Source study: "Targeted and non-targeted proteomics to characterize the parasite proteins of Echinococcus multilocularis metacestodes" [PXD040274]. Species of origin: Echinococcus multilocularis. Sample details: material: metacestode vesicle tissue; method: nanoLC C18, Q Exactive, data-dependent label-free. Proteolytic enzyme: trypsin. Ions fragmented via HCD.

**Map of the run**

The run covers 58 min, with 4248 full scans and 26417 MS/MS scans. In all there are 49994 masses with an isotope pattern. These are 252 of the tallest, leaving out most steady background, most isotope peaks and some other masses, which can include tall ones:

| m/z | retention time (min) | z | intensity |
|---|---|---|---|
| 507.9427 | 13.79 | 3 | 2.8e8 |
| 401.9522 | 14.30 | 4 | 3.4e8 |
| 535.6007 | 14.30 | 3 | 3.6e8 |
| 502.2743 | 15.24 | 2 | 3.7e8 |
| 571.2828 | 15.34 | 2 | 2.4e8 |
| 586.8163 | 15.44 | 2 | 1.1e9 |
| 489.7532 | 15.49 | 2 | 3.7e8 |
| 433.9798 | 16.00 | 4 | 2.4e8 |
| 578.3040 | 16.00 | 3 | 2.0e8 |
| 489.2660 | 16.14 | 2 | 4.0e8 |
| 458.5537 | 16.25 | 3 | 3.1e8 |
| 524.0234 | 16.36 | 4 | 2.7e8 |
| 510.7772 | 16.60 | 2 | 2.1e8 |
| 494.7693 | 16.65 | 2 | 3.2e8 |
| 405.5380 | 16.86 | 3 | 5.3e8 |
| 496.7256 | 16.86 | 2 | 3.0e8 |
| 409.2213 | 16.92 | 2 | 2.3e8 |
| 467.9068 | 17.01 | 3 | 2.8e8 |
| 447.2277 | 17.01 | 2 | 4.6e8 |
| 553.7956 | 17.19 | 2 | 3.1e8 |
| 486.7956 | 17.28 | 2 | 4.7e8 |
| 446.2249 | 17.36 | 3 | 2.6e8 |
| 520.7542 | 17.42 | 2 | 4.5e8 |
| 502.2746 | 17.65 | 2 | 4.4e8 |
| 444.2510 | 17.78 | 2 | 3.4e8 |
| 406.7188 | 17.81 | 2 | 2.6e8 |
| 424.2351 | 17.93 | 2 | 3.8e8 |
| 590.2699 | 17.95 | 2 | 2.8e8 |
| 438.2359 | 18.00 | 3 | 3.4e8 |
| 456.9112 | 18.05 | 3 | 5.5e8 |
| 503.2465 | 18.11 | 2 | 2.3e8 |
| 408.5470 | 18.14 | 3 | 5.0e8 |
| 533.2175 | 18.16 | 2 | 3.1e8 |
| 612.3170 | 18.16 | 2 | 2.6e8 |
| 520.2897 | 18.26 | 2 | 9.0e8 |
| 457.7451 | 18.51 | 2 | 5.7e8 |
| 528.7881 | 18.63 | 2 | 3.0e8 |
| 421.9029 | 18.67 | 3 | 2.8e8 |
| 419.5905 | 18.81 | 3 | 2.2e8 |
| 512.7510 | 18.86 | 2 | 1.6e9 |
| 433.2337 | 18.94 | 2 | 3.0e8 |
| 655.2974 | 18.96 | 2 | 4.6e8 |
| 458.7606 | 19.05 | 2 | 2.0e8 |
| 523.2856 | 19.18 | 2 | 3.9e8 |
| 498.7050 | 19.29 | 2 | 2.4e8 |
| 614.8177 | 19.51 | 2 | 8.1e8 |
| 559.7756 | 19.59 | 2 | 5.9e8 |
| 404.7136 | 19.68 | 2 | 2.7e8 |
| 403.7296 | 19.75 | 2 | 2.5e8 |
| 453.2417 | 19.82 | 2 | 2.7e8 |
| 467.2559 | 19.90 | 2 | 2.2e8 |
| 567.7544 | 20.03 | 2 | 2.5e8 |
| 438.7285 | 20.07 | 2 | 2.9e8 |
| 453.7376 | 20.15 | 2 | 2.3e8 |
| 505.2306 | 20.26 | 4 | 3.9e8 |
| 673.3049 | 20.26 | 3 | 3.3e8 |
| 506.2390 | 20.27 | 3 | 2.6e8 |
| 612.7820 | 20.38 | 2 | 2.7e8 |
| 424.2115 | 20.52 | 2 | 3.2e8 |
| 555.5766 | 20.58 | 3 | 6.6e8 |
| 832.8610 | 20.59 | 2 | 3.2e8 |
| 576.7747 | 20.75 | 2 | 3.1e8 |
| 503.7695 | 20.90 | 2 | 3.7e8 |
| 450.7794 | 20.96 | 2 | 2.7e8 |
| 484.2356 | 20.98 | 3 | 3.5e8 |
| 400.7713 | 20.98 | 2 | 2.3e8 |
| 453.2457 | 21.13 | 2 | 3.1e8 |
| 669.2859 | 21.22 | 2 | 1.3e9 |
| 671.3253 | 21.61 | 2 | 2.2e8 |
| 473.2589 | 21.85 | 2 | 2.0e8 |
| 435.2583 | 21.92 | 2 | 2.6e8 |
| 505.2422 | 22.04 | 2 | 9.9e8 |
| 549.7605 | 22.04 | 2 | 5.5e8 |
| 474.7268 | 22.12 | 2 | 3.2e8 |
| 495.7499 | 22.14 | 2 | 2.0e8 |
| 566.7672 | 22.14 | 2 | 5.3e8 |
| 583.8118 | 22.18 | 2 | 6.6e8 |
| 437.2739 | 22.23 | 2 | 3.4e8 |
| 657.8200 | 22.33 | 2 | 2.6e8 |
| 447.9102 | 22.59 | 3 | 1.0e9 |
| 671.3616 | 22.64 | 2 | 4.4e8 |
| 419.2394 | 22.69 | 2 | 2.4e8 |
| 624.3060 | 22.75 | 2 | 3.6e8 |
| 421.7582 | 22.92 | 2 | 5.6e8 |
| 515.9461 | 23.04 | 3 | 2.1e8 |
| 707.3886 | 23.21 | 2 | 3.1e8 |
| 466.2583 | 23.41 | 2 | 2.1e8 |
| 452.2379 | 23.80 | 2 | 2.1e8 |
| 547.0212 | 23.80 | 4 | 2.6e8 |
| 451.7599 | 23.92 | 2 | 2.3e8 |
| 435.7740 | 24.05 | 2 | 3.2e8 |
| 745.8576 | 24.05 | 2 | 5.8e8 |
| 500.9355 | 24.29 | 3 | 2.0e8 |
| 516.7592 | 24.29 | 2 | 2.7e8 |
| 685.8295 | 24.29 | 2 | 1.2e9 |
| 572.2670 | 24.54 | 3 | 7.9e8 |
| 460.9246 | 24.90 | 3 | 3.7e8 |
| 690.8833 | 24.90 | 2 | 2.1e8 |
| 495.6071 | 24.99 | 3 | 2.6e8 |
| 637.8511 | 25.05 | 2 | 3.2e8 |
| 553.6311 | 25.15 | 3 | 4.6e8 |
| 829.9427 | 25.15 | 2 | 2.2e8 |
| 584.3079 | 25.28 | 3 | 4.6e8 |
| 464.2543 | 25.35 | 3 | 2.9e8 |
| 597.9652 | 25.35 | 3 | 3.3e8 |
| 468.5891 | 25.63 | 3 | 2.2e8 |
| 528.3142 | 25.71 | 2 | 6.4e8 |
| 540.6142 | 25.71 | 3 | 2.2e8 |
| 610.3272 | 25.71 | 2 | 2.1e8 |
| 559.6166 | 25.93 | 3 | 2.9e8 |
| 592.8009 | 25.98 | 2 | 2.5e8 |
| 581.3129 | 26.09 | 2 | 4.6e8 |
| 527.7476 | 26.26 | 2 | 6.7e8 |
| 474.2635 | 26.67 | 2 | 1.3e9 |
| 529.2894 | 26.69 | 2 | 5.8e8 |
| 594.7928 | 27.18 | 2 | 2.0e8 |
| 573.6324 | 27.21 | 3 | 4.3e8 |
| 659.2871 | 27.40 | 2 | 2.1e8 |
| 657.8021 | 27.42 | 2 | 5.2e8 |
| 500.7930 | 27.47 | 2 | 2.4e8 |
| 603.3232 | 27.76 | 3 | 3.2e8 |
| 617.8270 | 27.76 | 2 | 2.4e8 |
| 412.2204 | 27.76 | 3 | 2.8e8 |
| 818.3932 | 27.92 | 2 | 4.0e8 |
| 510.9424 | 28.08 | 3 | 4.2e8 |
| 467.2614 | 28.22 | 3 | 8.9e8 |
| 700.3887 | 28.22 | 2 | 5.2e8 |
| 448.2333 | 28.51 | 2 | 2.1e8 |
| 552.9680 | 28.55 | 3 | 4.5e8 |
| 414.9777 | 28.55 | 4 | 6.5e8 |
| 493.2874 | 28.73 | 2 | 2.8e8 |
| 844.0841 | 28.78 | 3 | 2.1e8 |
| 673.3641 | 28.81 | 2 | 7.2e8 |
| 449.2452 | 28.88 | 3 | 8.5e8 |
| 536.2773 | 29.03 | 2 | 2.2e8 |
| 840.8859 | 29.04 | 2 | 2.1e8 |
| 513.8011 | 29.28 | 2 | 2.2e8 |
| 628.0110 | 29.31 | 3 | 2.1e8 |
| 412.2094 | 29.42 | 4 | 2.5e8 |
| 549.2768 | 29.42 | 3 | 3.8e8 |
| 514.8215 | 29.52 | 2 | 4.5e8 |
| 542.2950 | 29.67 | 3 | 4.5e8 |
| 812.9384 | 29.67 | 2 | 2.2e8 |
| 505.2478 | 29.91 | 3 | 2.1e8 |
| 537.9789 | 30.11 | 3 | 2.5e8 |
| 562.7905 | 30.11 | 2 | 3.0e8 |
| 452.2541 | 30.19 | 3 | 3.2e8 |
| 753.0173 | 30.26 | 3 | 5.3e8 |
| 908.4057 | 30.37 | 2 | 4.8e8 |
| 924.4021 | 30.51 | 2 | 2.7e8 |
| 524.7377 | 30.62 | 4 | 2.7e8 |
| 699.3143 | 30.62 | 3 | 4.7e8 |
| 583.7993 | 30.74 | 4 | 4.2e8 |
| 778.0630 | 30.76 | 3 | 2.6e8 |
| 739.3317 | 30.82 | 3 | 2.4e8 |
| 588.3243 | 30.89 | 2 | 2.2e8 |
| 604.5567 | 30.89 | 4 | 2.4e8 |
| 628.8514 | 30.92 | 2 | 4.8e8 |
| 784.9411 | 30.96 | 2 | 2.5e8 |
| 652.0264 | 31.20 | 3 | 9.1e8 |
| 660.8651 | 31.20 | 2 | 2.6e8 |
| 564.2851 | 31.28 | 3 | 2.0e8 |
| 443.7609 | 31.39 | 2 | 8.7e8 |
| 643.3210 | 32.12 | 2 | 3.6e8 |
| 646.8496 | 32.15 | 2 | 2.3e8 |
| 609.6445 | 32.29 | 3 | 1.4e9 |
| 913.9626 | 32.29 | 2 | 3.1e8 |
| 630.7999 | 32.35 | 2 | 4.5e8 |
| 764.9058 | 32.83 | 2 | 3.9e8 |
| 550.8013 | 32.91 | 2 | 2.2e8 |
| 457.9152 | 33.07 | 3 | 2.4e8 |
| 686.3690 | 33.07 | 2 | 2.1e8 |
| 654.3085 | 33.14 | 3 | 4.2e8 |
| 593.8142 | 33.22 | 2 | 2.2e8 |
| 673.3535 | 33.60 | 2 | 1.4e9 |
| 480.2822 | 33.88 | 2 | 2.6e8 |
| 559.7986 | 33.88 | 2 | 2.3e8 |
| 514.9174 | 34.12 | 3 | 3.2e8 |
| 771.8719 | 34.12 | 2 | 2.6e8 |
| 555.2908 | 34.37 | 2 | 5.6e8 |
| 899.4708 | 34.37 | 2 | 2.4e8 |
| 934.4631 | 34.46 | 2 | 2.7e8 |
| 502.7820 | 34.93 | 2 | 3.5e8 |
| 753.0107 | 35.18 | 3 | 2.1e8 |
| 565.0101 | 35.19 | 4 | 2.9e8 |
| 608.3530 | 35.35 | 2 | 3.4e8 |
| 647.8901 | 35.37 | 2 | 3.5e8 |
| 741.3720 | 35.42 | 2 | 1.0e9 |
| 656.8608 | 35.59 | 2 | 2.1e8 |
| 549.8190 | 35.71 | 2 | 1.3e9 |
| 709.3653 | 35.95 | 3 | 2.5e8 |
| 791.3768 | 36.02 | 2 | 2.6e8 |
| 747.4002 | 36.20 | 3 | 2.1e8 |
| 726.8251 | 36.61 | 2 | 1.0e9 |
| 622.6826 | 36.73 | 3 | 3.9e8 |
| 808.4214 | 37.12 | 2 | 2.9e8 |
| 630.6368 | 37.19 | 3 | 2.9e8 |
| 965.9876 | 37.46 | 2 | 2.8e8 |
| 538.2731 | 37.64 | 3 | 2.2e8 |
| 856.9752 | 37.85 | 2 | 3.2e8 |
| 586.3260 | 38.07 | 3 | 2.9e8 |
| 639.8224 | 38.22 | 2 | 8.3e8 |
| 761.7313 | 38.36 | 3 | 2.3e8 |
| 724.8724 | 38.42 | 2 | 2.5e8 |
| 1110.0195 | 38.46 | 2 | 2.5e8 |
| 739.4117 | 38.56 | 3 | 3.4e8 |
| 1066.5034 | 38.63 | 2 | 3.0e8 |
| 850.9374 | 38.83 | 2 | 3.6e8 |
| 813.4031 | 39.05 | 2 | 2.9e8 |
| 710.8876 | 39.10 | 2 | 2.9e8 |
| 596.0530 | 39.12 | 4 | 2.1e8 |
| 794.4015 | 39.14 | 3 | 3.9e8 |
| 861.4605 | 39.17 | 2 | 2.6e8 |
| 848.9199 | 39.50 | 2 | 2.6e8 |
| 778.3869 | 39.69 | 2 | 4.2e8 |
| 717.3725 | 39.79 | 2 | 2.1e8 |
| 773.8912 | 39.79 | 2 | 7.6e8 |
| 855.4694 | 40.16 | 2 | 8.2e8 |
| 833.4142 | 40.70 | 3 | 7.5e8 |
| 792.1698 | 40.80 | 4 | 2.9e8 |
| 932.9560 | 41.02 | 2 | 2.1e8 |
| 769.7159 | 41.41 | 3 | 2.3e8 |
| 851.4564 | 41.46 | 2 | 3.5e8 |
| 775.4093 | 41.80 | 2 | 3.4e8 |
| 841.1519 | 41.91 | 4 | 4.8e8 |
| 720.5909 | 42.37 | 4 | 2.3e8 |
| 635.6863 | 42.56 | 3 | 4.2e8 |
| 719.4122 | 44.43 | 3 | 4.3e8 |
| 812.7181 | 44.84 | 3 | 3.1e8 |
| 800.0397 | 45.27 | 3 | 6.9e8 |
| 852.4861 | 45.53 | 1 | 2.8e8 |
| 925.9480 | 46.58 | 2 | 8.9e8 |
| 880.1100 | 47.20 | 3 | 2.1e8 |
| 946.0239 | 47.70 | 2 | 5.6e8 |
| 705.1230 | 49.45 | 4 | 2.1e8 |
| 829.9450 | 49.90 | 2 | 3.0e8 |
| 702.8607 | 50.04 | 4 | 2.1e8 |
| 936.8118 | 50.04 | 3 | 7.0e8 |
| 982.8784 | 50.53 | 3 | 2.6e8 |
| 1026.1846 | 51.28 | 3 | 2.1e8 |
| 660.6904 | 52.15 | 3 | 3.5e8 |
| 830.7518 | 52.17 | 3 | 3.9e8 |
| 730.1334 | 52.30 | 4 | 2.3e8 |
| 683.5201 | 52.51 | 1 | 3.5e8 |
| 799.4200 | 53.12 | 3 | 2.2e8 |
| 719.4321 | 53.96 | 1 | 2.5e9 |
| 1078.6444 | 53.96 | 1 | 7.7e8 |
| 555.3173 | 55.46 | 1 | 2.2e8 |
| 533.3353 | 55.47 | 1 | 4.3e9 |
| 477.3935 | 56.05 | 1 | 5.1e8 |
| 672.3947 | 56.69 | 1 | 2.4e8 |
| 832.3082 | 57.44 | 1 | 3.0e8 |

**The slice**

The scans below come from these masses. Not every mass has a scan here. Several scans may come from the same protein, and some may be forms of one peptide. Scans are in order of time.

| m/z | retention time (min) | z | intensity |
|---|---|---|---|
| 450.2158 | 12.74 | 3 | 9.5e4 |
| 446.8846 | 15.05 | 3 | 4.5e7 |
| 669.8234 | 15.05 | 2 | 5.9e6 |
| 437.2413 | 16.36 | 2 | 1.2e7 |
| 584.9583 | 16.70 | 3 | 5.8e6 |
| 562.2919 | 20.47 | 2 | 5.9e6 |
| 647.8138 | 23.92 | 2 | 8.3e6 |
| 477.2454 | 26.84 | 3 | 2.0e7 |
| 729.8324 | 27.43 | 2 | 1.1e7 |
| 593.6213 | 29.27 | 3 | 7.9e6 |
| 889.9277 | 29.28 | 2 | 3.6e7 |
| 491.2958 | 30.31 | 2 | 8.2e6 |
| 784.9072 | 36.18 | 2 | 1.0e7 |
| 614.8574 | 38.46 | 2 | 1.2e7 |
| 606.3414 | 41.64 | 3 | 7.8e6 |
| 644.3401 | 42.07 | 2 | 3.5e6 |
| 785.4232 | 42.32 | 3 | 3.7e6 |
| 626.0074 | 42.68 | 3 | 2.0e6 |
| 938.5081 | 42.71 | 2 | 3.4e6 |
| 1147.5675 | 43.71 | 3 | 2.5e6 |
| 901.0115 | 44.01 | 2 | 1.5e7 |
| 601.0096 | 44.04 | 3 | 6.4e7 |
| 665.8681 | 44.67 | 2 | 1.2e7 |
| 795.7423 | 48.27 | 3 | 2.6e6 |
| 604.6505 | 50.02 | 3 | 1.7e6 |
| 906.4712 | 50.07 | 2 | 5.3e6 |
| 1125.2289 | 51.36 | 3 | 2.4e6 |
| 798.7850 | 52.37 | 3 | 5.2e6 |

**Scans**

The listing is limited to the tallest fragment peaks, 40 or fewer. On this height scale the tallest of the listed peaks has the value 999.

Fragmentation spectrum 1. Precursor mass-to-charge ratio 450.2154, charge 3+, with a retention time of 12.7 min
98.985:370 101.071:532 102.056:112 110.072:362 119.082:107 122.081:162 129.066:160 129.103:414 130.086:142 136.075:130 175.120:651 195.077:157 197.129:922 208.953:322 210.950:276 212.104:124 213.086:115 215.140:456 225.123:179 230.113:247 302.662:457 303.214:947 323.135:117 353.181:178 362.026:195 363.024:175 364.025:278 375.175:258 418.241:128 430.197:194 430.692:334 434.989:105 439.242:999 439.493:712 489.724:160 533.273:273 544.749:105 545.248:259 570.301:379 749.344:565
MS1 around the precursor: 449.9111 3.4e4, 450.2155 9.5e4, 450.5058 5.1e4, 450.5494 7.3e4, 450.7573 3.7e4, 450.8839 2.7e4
Best hit: ELQTQSEDDKR
Certainty: confident
Also possible: none close
Source protein: Paramyosin (EmuJ_000763300, A0A068YCY6)
Fragment matches: 303.214 [y2], 175.120 [y1], 749.344 [y6], 101.071 [immonium Q], 215.140 [a2], 430.692 [y7-NH3^2+], 533.273 [y4], 545.248 [y9-NH3^2+], 375.175 [y6^2+], 430.197 [y7-H2O^2+], 225.123 [b2-H2O], 353.181 [b3-H2O], 489.724 [y8^2+], 418.241 [y3], 102.056 [a1], 544.749 [y9-H2O^2+]

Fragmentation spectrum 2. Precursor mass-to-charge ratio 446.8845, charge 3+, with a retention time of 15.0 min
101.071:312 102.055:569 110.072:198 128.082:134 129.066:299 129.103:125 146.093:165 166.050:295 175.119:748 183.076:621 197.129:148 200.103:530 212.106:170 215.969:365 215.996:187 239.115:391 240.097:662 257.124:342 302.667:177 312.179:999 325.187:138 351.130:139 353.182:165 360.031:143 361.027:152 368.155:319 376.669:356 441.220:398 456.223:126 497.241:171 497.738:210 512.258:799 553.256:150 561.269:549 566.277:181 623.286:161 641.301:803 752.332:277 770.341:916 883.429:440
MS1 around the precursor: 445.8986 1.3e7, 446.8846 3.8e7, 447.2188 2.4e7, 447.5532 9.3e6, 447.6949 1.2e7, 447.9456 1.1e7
Best hit: AQQQIEEAEHR
Certainty: confident
Also possible: none close
Source protein: Paramyosin (EmuJ_000763300, A0A068YCY6)
Fragment matches: 312.179 [y2], 770.341 [y6], 641.301 [y5], 512.258 [y4], 175.119 [y1], 183.076 [b2-NH3], 102.055 [immonium E], 561.269 [y9-H2O^2+], 200.103 [b2], 883.429 [y7], 441.220 [y3], 376.669 [y6-H2O^2+], 257.124 [internal QQ], 101.071 [immonium Q], 752.332 [y6-H2O], 497.738 [y8-NH3^2+], 110.072 [immonium H], 497.241 [y8-H2O^2+], 212.106 [y3-H2O^2+], 623.286 [y5-H2O], 456.223 [b4]

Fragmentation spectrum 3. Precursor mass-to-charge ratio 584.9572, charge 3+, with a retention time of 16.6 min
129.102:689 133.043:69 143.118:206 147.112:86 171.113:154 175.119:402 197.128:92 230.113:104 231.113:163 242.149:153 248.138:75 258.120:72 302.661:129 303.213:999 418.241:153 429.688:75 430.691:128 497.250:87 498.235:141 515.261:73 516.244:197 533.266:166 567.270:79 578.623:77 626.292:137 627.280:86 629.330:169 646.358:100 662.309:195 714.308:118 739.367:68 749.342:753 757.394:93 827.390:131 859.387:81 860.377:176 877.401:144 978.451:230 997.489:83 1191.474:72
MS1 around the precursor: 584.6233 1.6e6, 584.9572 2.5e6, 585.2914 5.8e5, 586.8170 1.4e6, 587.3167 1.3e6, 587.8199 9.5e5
Best hit: QFKELQTQSEDDKR at M+1
Certainty: confident
Also possible: none close
Source protein: Paramyosin (EmuJ_000763300, A0A068YCY6)
Fragment matches: 303.213 [y2], 749.342 [y6], 175.119 [y1], 978.451 [y8], 516.244 [b4-NH3], 662.309 [y5], 860.377 [y7-NH3], 629.330 [b5-NH3], 533.266 [b4], 242.149 [internal LQ], 418.241 [y3], 877.401 [y7], 430.691 [y7-NH3^2+], 230.113 [internal QT], 646.358 [b5], 757.394 [b6-NH3], 859.387 [y7-H2O], 578.623 [parent-H2O^3+], 248.138 [a2], 515.261 [b4-H2O], 258.120 [b2-H2O]

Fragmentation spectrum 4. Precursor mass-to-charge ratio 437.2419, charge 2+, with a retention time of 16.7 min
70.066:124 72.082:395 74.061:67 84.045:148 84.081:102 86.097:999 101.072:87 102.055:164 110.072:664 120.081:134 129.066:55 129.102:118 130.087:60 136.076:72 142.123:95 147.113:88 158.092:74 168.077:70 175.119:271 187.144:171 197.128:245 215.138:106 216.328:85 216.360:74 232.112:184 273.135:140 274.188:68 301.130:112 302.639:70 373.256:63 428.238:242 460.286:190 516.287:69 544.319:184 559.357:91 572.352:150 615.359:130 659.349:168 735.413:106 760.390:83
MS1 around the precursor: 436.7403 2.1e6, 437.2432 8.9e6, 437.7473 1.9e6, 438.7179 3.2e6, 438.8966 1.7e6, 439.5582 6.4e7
Best hit: QGEVSVVR
Certainty: confident
Also possible: none close
Source protein: Ng dimethylarginine dimethylaminohydrolase (EmuJ_000423300, A0A068Y1Q5)
Fragment matches: 72.082 [immonium V], 175.119 [y1], 428.238 [parent-H2O^2+], 460.286 [y4], 102.055 [immonium E], 84.045 [immonium E-H2O], 559.357 [y5], 101.072 [a1], 158.092 [a2], 168.077 [b2-H2O], 274.188 [y2], 373.256 [y3]

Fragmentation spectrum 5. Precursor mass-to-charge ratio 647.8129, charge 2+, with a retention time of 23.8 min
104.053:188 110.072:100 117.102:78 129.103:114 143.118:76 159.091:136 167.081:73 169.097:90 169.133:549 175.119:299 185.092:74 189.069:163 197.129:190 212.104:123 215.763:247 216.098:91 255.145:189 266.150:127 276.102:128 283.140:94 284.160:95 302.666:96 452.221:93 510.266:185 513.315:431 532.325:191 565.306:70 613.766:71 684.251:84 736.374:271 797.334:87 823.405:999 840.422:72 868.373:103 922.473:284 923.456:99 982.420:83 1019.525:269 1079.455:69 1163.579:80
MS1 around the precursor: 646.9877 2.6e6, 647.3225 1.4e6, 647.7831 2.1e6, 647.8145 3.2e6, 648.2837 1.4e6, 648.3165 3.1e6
Best hit: MGSPVSGNLYNR
Certainty: confident
Also possible: none close
Source protein: Nischarin (EmuJ_000112400, A0A087VYU0)
Fragment matches: 823.405 [y7], 169.133 [internal PV-CO], 175.119 [y1], 922.473 [y8], 736.374 [y6], 1019.525 [y9], 197.129 [internal PV], 104.053 [immonium M], 510.266 [y9^2+], 189.069 [b2], 276.102 [b3], 266.150 [internal SPV-H2O], 284.160 [internal SPV], 452.221 [y3], 1163.579 [y11], 185.092 [internal SP], 167.081 [internal SP-H2O], 565.306 [y4]

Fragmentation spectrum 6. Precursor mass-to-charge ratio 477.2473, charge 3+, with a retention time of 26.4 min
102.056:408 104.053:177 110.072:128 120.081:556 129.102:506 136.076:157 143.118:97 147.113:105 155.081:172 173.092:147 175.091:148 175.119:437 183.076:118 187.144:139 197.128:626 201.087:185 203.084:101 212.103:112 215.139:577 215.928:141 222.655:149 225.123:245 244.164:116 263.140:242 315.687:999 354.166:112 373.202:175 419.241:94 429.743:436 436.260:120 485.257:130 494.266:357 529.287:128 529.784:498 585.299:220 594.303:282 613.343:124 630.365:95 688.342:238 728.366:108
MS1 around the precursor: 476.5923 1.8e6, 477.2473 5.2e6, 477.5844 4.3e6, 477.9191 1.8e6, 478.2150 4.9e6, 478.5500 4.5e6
Best hit: ELEAELDGEIRR
Certainty: confident
Also possible: none close
Source protein: Paramyosin (EmuJ_000763300, A0A068YCY6)
Fragment matches: 315.687 [y5^2+], 215.139 [a2], 529.784 [y9^2+], 175.119 [y1], 429.743 [y7^2+], 102.056 [a1], 494.266 [y8^2+], 594.303 [y10^2+], 225.123 [b2-H2O], 585.299 [y10-H2O^2+], 201.087 [internal EA], 373.202 [y6^2+], 222.655 [y3^2+], 173.092 [internal EA-CO], 485.257 [y8-H2O^2+], 613.343 [y5-NH3], 183.076 [internal EA-H2O], 354.166 [b3-H2O], 728.366 [y6-NH3], 630.365 [y5]

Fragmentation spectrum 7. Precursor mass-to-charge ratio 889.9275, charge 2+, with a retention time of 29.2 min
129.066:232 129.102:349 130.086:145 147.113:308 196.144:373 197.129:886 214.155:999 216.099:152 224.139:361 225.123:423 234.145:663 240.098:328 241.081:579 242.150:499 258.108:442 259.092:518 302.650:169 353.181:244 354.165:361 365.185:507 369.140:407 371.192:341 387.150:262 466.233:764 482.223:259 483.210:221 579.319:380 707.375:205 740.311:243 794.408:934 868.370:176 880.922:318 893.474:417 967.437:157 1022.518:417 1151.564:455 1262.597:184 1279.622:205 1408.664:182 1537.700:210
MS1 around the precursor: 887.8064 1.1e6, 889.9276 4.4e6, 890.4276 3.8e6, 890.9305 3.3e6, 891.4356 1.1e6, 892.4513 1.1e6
Best hit: QLEEQEEVSQLTMSK
Certainty: confident
Also possible: none close
Source protein: Paramyosin (EmuJ_000763300, A0A068YCY6)
Fragment matches: 214.155 [a2], 794.408 [y7], 466.233 [y4], 234.145 [y2], 241.081 [internal EE-H2O], 259.092 [internal EE], 365.185 [y3], 242.150 [b2], 1151.564 [y10], 258.108 [internal EQ], 225.123 [b2-NH3], 1022.518 [y9], 893.474 [y8], 369.140 [internal EEQ-H2O], 579.319 [y5], 224.139 [b2-H2O], 354.165 [b3-NH3], 129.102 [y1-H2O], 371.192 [b3], 240.098 [internal EQ-H2O], 880.922 [parent-H2O^2+], 147.113 [y1], 387.150 [internal EEQ], 482.223 [b4-H2O], 353.181 [b3-H2O], 740.311 [b6-NH3], 483.210 [b4-NH3], 1537.700 [y13], 707.375 [y6], 1279.622 [y11], 1262.597 [y11-NH3], 1408.664 [y12], 868.370 [b7-H2O], 967.437 [b8-H2O], 216.099 [internal SQ], 130.086 [y1-NH3]

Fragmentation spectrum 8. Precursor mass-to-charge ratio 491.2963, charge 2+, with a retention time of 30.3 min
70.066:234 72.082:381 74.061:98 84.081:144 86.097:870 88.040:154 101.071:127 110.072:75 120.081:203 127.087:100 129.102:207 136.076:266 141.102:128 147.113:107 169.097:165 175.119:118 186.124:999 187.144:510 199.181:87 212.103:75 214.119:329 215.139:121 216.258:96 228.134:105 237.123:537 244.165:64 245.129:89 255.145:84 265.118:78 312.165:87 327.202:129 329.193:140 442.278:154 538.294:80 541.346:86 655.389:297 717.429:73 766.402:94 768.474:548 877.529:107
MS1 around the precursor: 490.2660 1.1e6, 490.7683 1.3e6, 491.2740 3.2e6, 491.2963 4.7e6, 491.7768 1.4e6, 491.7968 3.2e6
Best hit: NVLNVLGPR
Certainty: confident
Also possible: none close
Source protein: Nischarin (EmuJ_000112400, A0A087VYU0)
Fragment matches: 186.124 [a2], 86.097 [immonium L/I], 768.474 [y7], 72.082 [immonium V], 214.119 [b2], 655.389 [y6], 70.066 [immonium P], 442.278 [y4], 329.193 [y3], 327.202 [b3], 175.119 [y1], 228.134 [internal LN], 312.165 [y3-NH3], 541.346 [y5], 255.145 [y2-NH3]

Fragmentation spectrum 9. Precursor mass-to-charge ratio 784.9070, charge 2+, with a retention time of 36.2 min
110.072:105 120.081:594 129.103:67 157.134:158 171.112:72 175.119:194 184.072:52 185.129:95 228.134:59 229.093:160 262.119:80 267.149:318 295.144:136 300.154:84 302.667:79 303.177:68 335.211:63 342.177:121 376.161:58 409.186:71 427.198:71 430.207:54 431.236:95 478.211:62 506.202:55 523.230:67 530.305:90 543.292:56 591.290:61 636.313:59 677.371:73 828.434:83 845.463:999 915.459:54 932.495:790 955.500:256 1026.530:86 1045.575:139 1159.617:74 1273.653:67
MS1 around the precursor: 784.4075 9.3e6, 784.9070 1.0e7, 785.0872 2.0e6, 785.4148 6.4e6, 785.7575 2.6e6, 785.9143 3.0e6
Best hit: FFNNLSPAFVQQR at M+1
Certainty: confident
Also possible: none close
Source protein: Nischarin (EmuJ_000112400, A0A087VYU0)
Fragment matches: 845.463 [y7], 932.495 [y8], 120.081 [immonium F], 267.149 [a2], 175.119 [y1], 229.093 [internal NN], 1045.575 [y9], 295.144 [b2], 342.177 [internal NNL], 431.236 [y3], 530.305 [y4], 828.434 [y7-NH3], 262.119 [internal FN], 1159.617 [y10], 677.371 [y5], 409.186 [b3], 303.177 [y2], 1273.653 [y11], 523.230 [b4], 636.313 [b5], 228.134 [internal NL], 376.161 [internal FNN], 543.292 [internal PAFVQ], 506.202 [b4-NH3], 915.459 [y8-NH3]

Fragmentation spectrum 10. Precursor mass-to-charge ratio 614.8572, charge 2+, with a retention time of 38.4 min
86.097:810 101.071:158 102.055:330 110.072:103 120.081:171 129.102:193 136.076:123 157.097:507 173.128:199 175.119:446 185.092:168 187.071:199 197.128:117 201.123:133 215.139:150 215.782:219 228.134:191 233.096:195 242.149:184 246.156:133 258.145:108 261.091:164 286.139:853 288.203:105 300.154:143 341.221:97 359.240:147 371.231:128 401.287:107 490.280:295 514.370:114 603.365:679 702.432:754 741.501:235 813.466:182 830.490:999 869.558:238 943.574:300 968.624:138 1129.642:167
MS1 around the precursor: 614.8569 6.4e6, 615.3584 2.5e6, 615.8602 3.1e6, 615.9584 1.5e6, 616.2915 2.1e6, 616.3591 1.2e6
Best hit: VGEIQVLMLAR
Certainty: confident
Also possible: none close
Source protein: Nischarin (EmuJ_000112400, A0A087VYU0)
Fragment matches: 830.490 [y7], 286.139 [b3], 86.097 [immonium L/I], 702.432 [y6], 603.365 [y5], 157.097 [b2], 175.119 [y1], 102.055 [immonium E], 943.574 [y8], 490.280 [y4], 187.071 [internal GE], 129.102 [a2], 228.134 [internal QV], 242.149 [internal IQ], 813.466 [y7-NH3], 1129.642 [y10], 101.071 [immonium Q], 359.240 [y3], 300.154 [internal GEI], 246.156 [y2], 258.145 [a3]

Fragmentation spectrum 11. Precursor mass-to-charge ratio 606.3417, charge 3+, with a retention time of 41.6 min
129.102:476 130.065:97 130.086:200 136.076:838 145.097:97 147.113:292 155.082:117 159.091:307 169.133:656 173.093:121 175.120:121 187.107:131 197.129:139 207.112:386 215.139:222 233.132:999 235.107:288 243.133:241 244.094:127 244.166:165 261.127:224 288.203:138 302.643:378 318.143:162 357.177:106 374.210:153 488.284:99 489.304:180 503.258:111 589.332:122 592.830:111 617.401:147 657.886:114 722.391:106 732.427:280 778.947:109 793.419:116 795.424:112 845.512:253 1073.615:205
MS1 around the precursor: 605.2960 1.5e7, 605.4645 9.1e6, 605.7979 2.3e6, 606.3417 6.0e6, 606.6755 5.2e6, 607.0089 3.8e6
Best hit: M(+15.99)ILELQDLLDKTQIK
Certainty: confident
Also possible: none close
Source protein: Paramyosin (EmuJ_000763300, A0A068YCY6)
Fragment matches: 233.132 [a2], 129.102 [y1-H2O], 147.113 [y1], 732.427 [y6], 845.512 [y7], 261.127 [b2], 1073.615 [y9], 130.086 [y1-NH3], 489.304 [y4], 374.210 [b3], 617.401 [y5], 197.129 [b2-CH4SO], 657.886 [y11^2+], 795.424 [b7-CH4SO], 503.258 [b4], 592.830 [y10-NH3^2+], 778.947 [y13^2+], 357.177 [internal LQD]

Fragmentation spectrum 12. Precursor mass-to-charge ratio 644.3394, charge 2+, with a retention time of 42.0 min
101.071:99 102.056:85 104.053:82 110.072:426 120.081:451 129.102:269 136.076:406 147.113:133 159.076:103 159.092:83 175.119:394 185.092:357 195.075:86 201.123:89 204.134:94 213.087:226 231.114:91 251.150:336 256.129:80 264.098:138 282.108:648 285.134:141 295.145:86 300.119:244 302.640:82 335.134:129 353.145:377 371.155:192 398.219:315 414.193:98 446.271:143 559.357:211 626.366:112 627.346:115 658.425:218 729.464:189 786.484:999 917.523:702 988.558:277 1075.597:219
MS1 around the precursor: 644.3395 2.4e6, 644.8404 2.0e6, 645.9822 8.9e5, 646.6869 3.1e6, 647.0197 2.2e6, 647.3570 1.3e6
Best hit: DPSAMGAVLSALR
Certainty: confident
Also possible: none close
Source protein: Calpain 5 (EmuJ_000205500, A0A087W120)
Fragment matches: 786.484 [y8], 917.523 [y9], 282.108 [b3-H2O], 175.119 [y1], 353.145 [b4-H2O], 185.092 [a2], 988.558 [y10], 300.119 [b3], 213.087 [b2], 1075.597 [y11], 658.425 [y6], 559.357 [y5], 371.155 [b4], 729.464 [y7], 446.271 [y4], 159.076 [internal SA], 201.123 [internal LS], 195.075 [b2-H2O], 104.053 [immonium M], 256.129 [internal PSA]

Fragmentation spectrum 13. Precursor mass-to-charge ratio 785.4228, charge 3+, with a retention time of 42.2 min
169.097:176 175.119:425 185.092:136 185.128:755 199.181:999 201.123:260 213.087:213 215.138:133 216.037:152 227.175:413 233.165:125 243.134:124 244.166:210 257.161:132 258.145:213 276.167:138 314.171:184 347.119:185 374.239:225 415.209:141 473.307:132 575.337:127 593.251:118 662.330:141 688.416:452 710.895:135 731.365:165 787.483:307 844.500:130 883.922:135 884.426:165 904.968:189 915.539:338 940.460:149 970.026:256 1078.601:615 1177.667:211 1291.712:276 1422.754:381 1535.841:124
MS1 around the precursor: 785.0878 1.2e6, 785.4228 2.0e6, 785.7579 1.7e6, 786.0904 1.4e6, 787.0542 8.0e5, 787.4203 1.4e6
Best hit: ILSSGDVFIMNVYQVSAINKR
Certainty: confident
Also possible: none close
Source protein: Nischarin (EmuJ_000112400, A0A087VYU0)
Fragment matches: 199.181 [a2], 185.128 [internal AI], 1078.601 [y9], 688.416 [y6], 175.119 [y1], 227.175 [b2], 1422.754 [y12], 915.539 [y8], 787.483 [y7], 1291.712 [y11], 201.123 [internal LS], 258.145 [internal VSA], 1177.667 [y10], 347.119 [internal SSGD], 257.161 [y4-NH3^2+], 1535.841 [y13]

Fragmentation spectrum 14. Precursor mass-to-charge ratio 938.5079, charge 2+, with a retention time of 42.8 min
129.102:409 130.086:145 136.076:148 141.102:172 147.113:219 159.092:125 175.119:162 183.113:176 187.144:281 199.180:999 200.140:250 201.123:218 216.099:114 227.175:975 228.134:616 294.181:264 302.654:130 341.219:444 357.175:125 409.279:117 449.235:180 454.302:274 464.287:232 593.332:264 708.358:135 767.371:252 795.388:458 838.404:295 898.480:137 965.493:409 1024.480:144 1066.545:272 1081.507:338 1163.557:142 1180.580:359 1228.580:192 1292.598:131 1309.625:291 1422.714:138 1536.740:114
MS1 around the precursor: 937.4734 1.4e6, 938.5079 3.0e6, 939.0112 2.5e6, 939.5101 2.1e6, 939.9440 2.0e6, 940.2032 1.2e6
Best hit: IILNLENTGISDEGLFK
Certainty: confident
Also possible: none close
Source protein: Alpha-galactosidase (EmuJ_000340400, A0A068XVE2)
Fragment matches: 199.180 [a2], 227.175 [b2], 228.134 [internal LN], 795.388 [y7], 341.219 [internal ILN], 965.493 [y9], 129.102 [y1-H2O], 1180.580 [y11], 1309.625 [y12], 454.302 [b4], 1066.545 [y10], 593.332 [y5], 294.181 [y2], 200.140 [internal LN-CO], 464.287 [y4], 147.113 [y1], 201.123 [internal IS], 183.113 [internal IS-H2O], 130.086 [y1-NH3], 1163.557 [y11-NH3], 1422.714 [y13], 708.358 [y6], 1292.598 [y12-NH3], 357.175 [internal NLE], 216.099 [internal NT], 1536.740 [y14]

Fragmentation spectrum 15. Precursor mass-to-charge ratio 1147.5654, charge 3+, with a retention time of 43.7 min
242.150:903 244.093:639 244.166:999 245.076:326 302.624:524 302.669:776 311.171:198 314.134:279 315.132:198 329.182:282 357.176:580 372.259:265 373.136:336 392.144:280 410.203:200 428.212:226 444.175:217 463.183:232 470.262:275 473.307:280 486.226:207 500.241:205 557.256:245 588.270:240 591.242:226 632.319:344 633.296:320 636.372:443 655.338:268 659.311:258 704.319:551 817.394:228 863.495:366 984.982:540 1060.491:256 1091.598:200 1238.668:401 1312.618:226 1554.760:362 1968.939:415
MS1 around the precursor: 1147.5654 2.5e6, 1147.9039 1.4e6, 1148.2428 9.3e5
Best hit: AIGADEFLGEGIIN(+0.98)APESTGSGDFDINLYTKPK
Certainty: leaning
Also possible: AIGADEFLGEGIINAPESTGSGDFDINLYTKPK at M+1 (doubtful)
Source protein: Calpain 5 (EmuJ_000205500, A0A087W120)
Fragment matches (best match): 244.166 [y2], 242.150 [b3], 244.093 [internal GAD], 357.176 [internal IGAD], 704.319 [b7], 984.982 [y18^2+], 636.372 [y5], 1968.939 [y18], 1238.668 [y10], 863.495 [y7], 1554.760 [y14], 373.136 [internal GADE], 245.076 [internal DE], 392.144 [internal DEF], 473.307 [y4], 314.134 [internal PES], 372.259 [y3], 1060.491 [b11], 557.256 [b6], 463.183 [internal ADEF], 817.394 [b8], 428.212 [b5], 1312.618 [y25^2+], 410.203 [b5-H2O], 1091.598 [y9]

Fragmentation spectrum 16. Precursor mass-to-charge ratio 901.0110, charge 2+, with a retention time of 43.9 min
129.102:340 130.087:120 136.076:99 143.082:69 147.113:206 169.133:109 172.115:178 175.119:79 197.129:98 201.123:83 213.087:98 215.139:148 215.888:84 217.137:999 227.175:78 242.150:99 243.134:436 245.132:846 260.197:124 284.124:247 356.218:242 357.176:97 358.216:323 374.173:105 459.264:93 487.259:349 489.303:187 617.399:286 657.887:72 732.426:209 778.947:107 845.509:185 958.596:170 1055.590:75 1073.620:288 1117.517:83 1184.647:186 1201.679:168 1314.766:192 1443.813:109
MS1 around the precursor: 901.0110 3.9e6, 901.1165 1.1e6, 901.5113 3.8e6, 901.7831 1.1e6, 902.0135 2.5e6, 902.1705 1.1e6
Relative to scan 11, the neutral mass is about 16.00 Da lighter. Recurring here: that scan's y1, y4, y5, y6, y7, y9, y11^2+ and y13^2+. Moved by the same mass: that scan's b2 to 245.132, b3 to 358.216, b4 to 487.259.
Best hit: MILELQDLLDKTQIK
Certainty: confident
Also possible: none close
Source protein: Paramyosin (EmuJ_000763300, A0A068YCY6)
Fragment matches: 217.137 [a2], 245.132 [b2], 243.134 [internal LE], 487.259 [b4], 129.102 [y1-H2O], 358.216 [b3], 1073.620 [y9], 617.399 [y5], 356.218 [internal ILE], 732.426 [y6], 147.113 [y1], 1314.766 [y11], 489.303 [y4], 1184.647 [y10-NH3], 845.509 [y7], 958.596 [y8], 1201.679 [y10], 215.139 [internal LE-CO], 260.197 [y2], 130.087 [y1-NH3], 1443.813 [y12], 778.947 [y13^2+], 242.150 [internal LQ], 357.176 [internal LQD], 459.264 [a4], 227.175 [internal IL], 657.887 [y11^2+]

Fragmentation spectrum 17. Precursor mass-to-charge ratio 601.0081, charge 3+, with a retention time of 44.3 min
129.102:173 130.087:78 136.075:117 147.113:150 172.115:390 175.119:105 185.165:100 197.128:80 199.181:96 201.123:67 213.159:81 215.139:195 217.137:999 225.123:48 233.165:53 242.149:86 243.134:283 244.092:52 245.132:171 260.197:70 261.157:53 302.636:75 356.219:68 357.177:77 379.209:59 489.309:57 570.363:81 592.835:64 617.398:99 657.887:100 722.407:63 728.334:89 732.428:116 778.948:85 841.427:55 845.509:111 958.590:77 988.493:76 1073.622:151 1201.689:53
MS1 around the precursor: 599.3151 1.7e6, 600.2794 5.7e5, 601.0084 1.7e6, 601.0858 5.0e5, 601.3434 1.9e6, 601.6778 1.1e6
Same neutral mass as scan 16, in a different charge state and at about the same time. Shared peaks include scan 16's y5, y6, y7, y8, y9, y10, y11^2+ and y13^2+.
Best hit: MILELQDLLDKTQIK
Certainty: confident
Also possible: none close
Source protein: Paramyosin (EmuJ_000763300, A0A068YCY6)
Fragment matches: 217.137 [a2], 243.134 [internal LE], 215.139 [internal LE-CO], 129.102 [y1-H2O], 245.132 [b2], 1073.622 [y9], 147.113 [y1], 732.428 [y6], 845.509 [y7], 657.887 [y11^2+], 617.398 [y5], 242.149 [internal LQ], 778.948 [y13^2+], 130.087 [y1-NH3], 357.177 [internal LQD], 958.590 [y8], 260.197 [y2], 356.219 [internal ILE], 592.835 [y10-NH3^2+], 722.407 [y12^2+], 1201.689 [y10], 244.092 [internal QD], 225.123 [internal LE-H2O]

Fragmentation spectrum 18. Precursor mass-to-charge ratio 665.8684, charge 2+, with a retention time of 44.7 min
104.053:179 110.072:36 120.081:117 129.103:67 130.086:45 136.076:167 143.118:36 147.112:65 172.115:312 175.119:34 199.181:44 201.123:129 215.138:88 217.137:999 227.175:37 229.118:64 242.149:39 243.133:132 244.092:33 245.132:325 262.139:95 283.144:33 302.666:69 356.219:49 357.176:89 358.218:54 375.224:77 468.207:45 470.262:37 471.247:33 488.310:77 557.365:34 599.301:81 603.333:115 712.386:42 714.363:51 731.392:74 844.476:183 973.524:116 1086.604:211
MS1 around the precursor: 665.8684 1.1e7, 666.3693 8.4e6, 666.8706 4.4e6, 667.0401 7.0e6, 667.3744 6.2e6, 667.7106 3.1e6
Against scan 17, the neutral mass is about 470.28 Da lighter. Shared peaks include scan 17's b2 and y1. Moved by the same mass: scan 17's y7 to 375.224 (y3 here), y8 to 488.310 (y4 here), y9 to 603.333 (y5 here), y10 to 731.392 (y6 here).
Best hit: MILELQDLLDK
Certainty: confident
Also possible: none close
Source protein: Paramyosin (EmuJ_000763300, A0A068YCY6)
Fragment matches: 217.137 [a2], 245.132 [b2], 1086.604 [y9], 844.476 [y7], 104.053 [immonium M], 243.133 [internal LE], 201.123 [internal DL-CO], 973.524 [y8], 603.333 [y5], 262.139 [y2], 357.176 [internal LQD], 215.138 [internal LE-CO], 375.224 [y3], 488.310 [y4], 731.392 [y6], 129.103 [y1-H2O], 147.112 [y1], 229.118 [internal DL], 358.218 [b3], 714.363 [y6-NH3], 356.219 [internal ILE], 130.086 [y1-NH3], 199.181 [internal IL-CO], 242.149 [internal LQ], 470.262 [internal LQDL], 227.175 [internal IL], 244.092 [internal QD]

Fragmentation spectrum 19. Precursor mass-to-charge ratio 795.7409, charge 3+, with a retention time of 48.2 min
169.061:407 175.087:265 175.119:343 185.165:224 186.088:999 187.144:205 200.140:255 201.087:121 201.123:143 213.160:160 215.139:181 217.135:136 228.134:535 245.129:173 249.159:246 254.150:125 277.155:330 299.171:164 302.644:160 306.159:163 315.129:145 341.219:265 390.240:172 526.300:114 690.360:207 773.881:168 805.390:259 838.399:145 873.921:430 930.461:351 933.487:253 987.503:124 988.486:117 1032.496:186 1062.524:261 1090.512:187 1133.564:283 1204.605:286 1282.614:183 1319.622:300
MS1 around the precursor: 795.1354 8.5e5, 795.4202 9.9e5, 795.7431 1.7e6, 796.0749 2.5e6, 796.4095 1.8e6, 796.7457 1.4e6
Best hit: YILVPFLQEPQQEADYYLR
Certainty: tentative
Also possible: none close
Source protein: Calpain 5 (EmuJ_000205500, A0A087W120), if the peptide is right
Fragment matches: 175.119 [y1], 277.155 [b2], 249.159 [a2], 1282.614 [y10], 390.240 [b3]

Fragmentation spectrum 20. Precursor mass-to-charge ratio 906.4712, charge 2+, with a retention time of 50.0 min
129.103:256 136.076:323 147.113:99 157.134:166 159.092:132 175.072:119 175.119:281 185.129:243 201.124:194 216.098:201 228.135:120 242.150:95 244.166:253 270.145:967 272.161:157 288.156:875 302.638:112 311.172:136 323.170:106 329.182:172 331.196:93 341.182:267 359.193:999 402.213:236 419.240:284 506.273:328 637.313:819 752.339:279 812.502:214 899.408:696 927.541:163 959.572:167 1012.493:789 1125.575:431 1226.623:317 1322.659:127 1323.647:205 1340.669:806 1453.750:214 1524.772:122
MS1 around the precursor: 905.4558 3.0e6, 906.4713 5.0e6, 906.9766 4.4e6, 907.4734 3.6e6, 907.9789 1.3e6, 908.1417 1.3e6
Best hit: SSIAINTLIFDMSPFR
Certainty: confident
Also possible: none close
Source protein: Nischarin (EmuJ_000112400, A0A087VYU0)
Fragment matches: 359.193 [b4], 270.145 [b3-H2O], 288.156 [b3], 637.313 [y5], 1340.669 [y11], 1012.493 [y8], 899.408 [y7], 1125.575 [y9], 506.273 [y4], 1226.623 [y10], 419.240 [y3], 175.119 [y1], 752.339 [y6], 341.182 [b4-H2O], 185.129 [internal IA], 402.213 [y3-NH3], 1453.750 [y12], 1323.647 [y11-NH3], 216.098 [internal NT], 201.124 [internal SI], 329.182 [internal INT], 157.134 [internal IA-CO], 272.161 [internal SIA], 311.172 [internal INT-H2O], 1322.659 [y11-H2O], 228.135 [internal IN], 175.072 [b2], 331.196 [a4]

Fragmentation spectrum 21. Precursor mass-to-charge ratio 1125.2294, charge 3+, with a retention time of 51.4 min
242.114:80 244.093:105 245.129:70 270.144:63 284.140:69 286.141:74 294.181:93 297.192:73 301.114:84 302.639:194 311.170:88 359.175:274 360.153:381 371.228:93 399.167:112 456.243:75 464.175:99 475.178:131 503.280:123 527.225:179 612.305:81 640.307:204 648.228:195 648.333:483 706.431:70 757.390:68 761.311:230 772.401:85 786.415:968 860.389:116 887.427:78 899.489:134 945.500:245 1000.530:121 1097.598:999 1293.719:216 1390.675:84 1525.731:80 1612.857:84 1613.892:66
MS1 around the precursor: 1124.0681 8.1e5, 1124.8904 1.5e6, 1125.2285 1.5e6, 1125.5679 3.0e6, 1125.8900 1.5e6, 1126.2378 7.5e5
Best hit: NLMLGDLFAAGGGNWVYGENPVPTLPWDQIK at M+1
Certainty: fairly confident
Also possible: none close
Source protein: Nischarin (EmuJ_000112400, A0A087VYU0)
Fragment matches: 1097.598 [y9], 786.415 [y6], 359.175 [b3], 1293.719 [y11], 640.307 [internal PWDQI], 527.225 [internal PWDQ], 899.489 [y7], 503.280 [y4], 399.167 [internal PWD], 244.093 [internal EN], 464.175 [internal YGEN], 294.181 [internal PVP], 371.228 [y3-NH3], 311.170 [internal NPV], 301.114 [internal GEN], 887.427 [b8-NH3], 286.141 [internal LGD], 284.140 [internal PW], 757.390 [b7]

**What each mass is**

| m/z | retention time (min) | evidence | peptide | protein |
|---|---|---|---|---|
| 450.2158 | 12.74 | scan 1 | ELQTQSEDDKR | Paramyosin (A0A068YCY6) |
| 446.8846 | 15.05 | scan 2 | AQQQIEEAEHR | Paramyosin (A0A068YCY6) |
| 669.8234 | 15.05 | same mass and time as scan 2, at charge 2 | AQQQIEEAEHR | Paramyosin (A0A068YCY6) |
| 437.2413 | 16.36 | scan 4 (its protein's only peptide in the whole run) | QGEVSVVR | Ng dimethylarginine dimethylaminohydrolase (A0A068Y1Q5) (rests on one peptide) |
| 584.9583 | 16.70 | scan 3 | QFKELQTQSEDDKR at M+1 | Paramyosin (A0A068YCY6) |
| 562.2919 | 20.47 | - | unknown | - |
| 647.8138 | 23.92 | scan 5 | MGSPVSGNLYNR | Nischarin (A0A087VYU0) |
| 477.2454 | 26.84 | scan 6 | ELEAELDGEIRR | Paramyosin (A0A068YCY6) |
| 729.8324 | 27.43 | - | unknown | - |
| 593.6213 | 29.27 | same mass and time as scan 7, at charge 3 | QLEEQEEVSQLTMSK | Paramyosin (A0A068YCY6) |
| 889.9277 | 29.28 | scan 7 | QLEEQEEVSQLTMSK | Paramyosin (A0A068YCY6) |
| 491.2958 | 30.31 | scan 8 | NVLNVLGPR | Nischarin (A0A087VYU0) |
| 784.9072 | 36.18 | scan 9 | FFNNLSPAFVQQR at M+1 | Nischarin (A0A087VYU0) |
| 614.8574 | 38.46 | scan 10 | VGEIQVLMLAR | Nischarin (A0A087VYU0) |
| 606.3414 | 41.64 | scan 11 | M(+15.99)ILELQDLLDKTQIK | Paramyosin (A0A068YCY6) |
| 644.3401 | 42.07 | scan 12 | DPSAMGAVLSALR | Calpain 5 (A0A087W120) |
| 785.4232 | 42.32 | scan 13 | ILSSGDVFIMNVYQVSAINKR | Nischarin (A0A087VYU0) |
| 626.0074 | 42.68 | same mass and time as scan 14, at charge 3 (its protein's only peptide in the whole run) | IILNLENTGISDEGLFK | Alpha-galactosidase (A0A068XVE2) (rests on one peptide) |
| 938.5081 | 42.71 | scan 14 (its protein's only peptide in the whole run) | IILNLENTGISDEGLFK | Alpha-galactosidase (A0A068XVE2) (rests on one peptide) |
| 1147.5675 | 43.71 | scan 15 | AIGADEFLGEGIIN(+0.98)APESTGSGDFDINLYTKPK (uncertain) | Calpain 5 (A0A087W120) |
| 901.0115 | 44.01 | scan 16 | MILELQDLLDKTQIK | Paramyosin (A0A068YCY6) |
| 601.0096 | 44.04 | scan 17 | MILELQDLLDKTQIK | Paramyosin (A0A068YCY6) |
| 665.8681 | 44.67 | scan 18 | MILELQDLLDK | Paramyosin (A0A068YCY6) |
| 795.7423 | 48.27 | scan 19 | YILVPFLQEPQQEADYYLR (only a guess) | Calpain 5 (A0A087W120), if the peptide is right |
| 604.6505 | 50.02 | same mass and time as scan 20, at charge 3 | SSIAINTLIFDMSPFR | Nischarin (A0A087VYU0) |
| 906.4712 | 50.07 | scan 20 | SSIAINTLIFDMSPFR | Nischarin (A0A087VYU0) |
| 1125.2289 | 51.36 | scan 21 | NLMLGDLFAAGGGNWVYGENPVPTLPWDQIK at M+1 | Nischarin (A0A087VYU0) |
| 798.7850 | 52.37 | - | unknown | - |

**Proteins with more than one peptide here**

- Scans 1, 2, 3, 6, 7, 11, 16, 17 and 18: 7 peptides of Paramyosin (EmuJ_000763300, A0A068YCY6). These scans cover residues 734-745, 759-787, 794-808 and 812-822 of its 863 residues.
- Scans 5, 8, 9, 10, 13, 20 and 21: 7 peptides of Nischarin (EmuJ_000112400, A0A087VYU0). These scans cover residues 91-103, 154-186, 216-231, 270-300, 408-418 and 477-485 of its 1004 residues.
- Scans 12 and 15: 2 peptides of Calpain 5 (EmuJ_000205500, A0A087W120). These scans cover residues 291-303 and 632-664 of its 690 residues. Scan 19 may belong here too.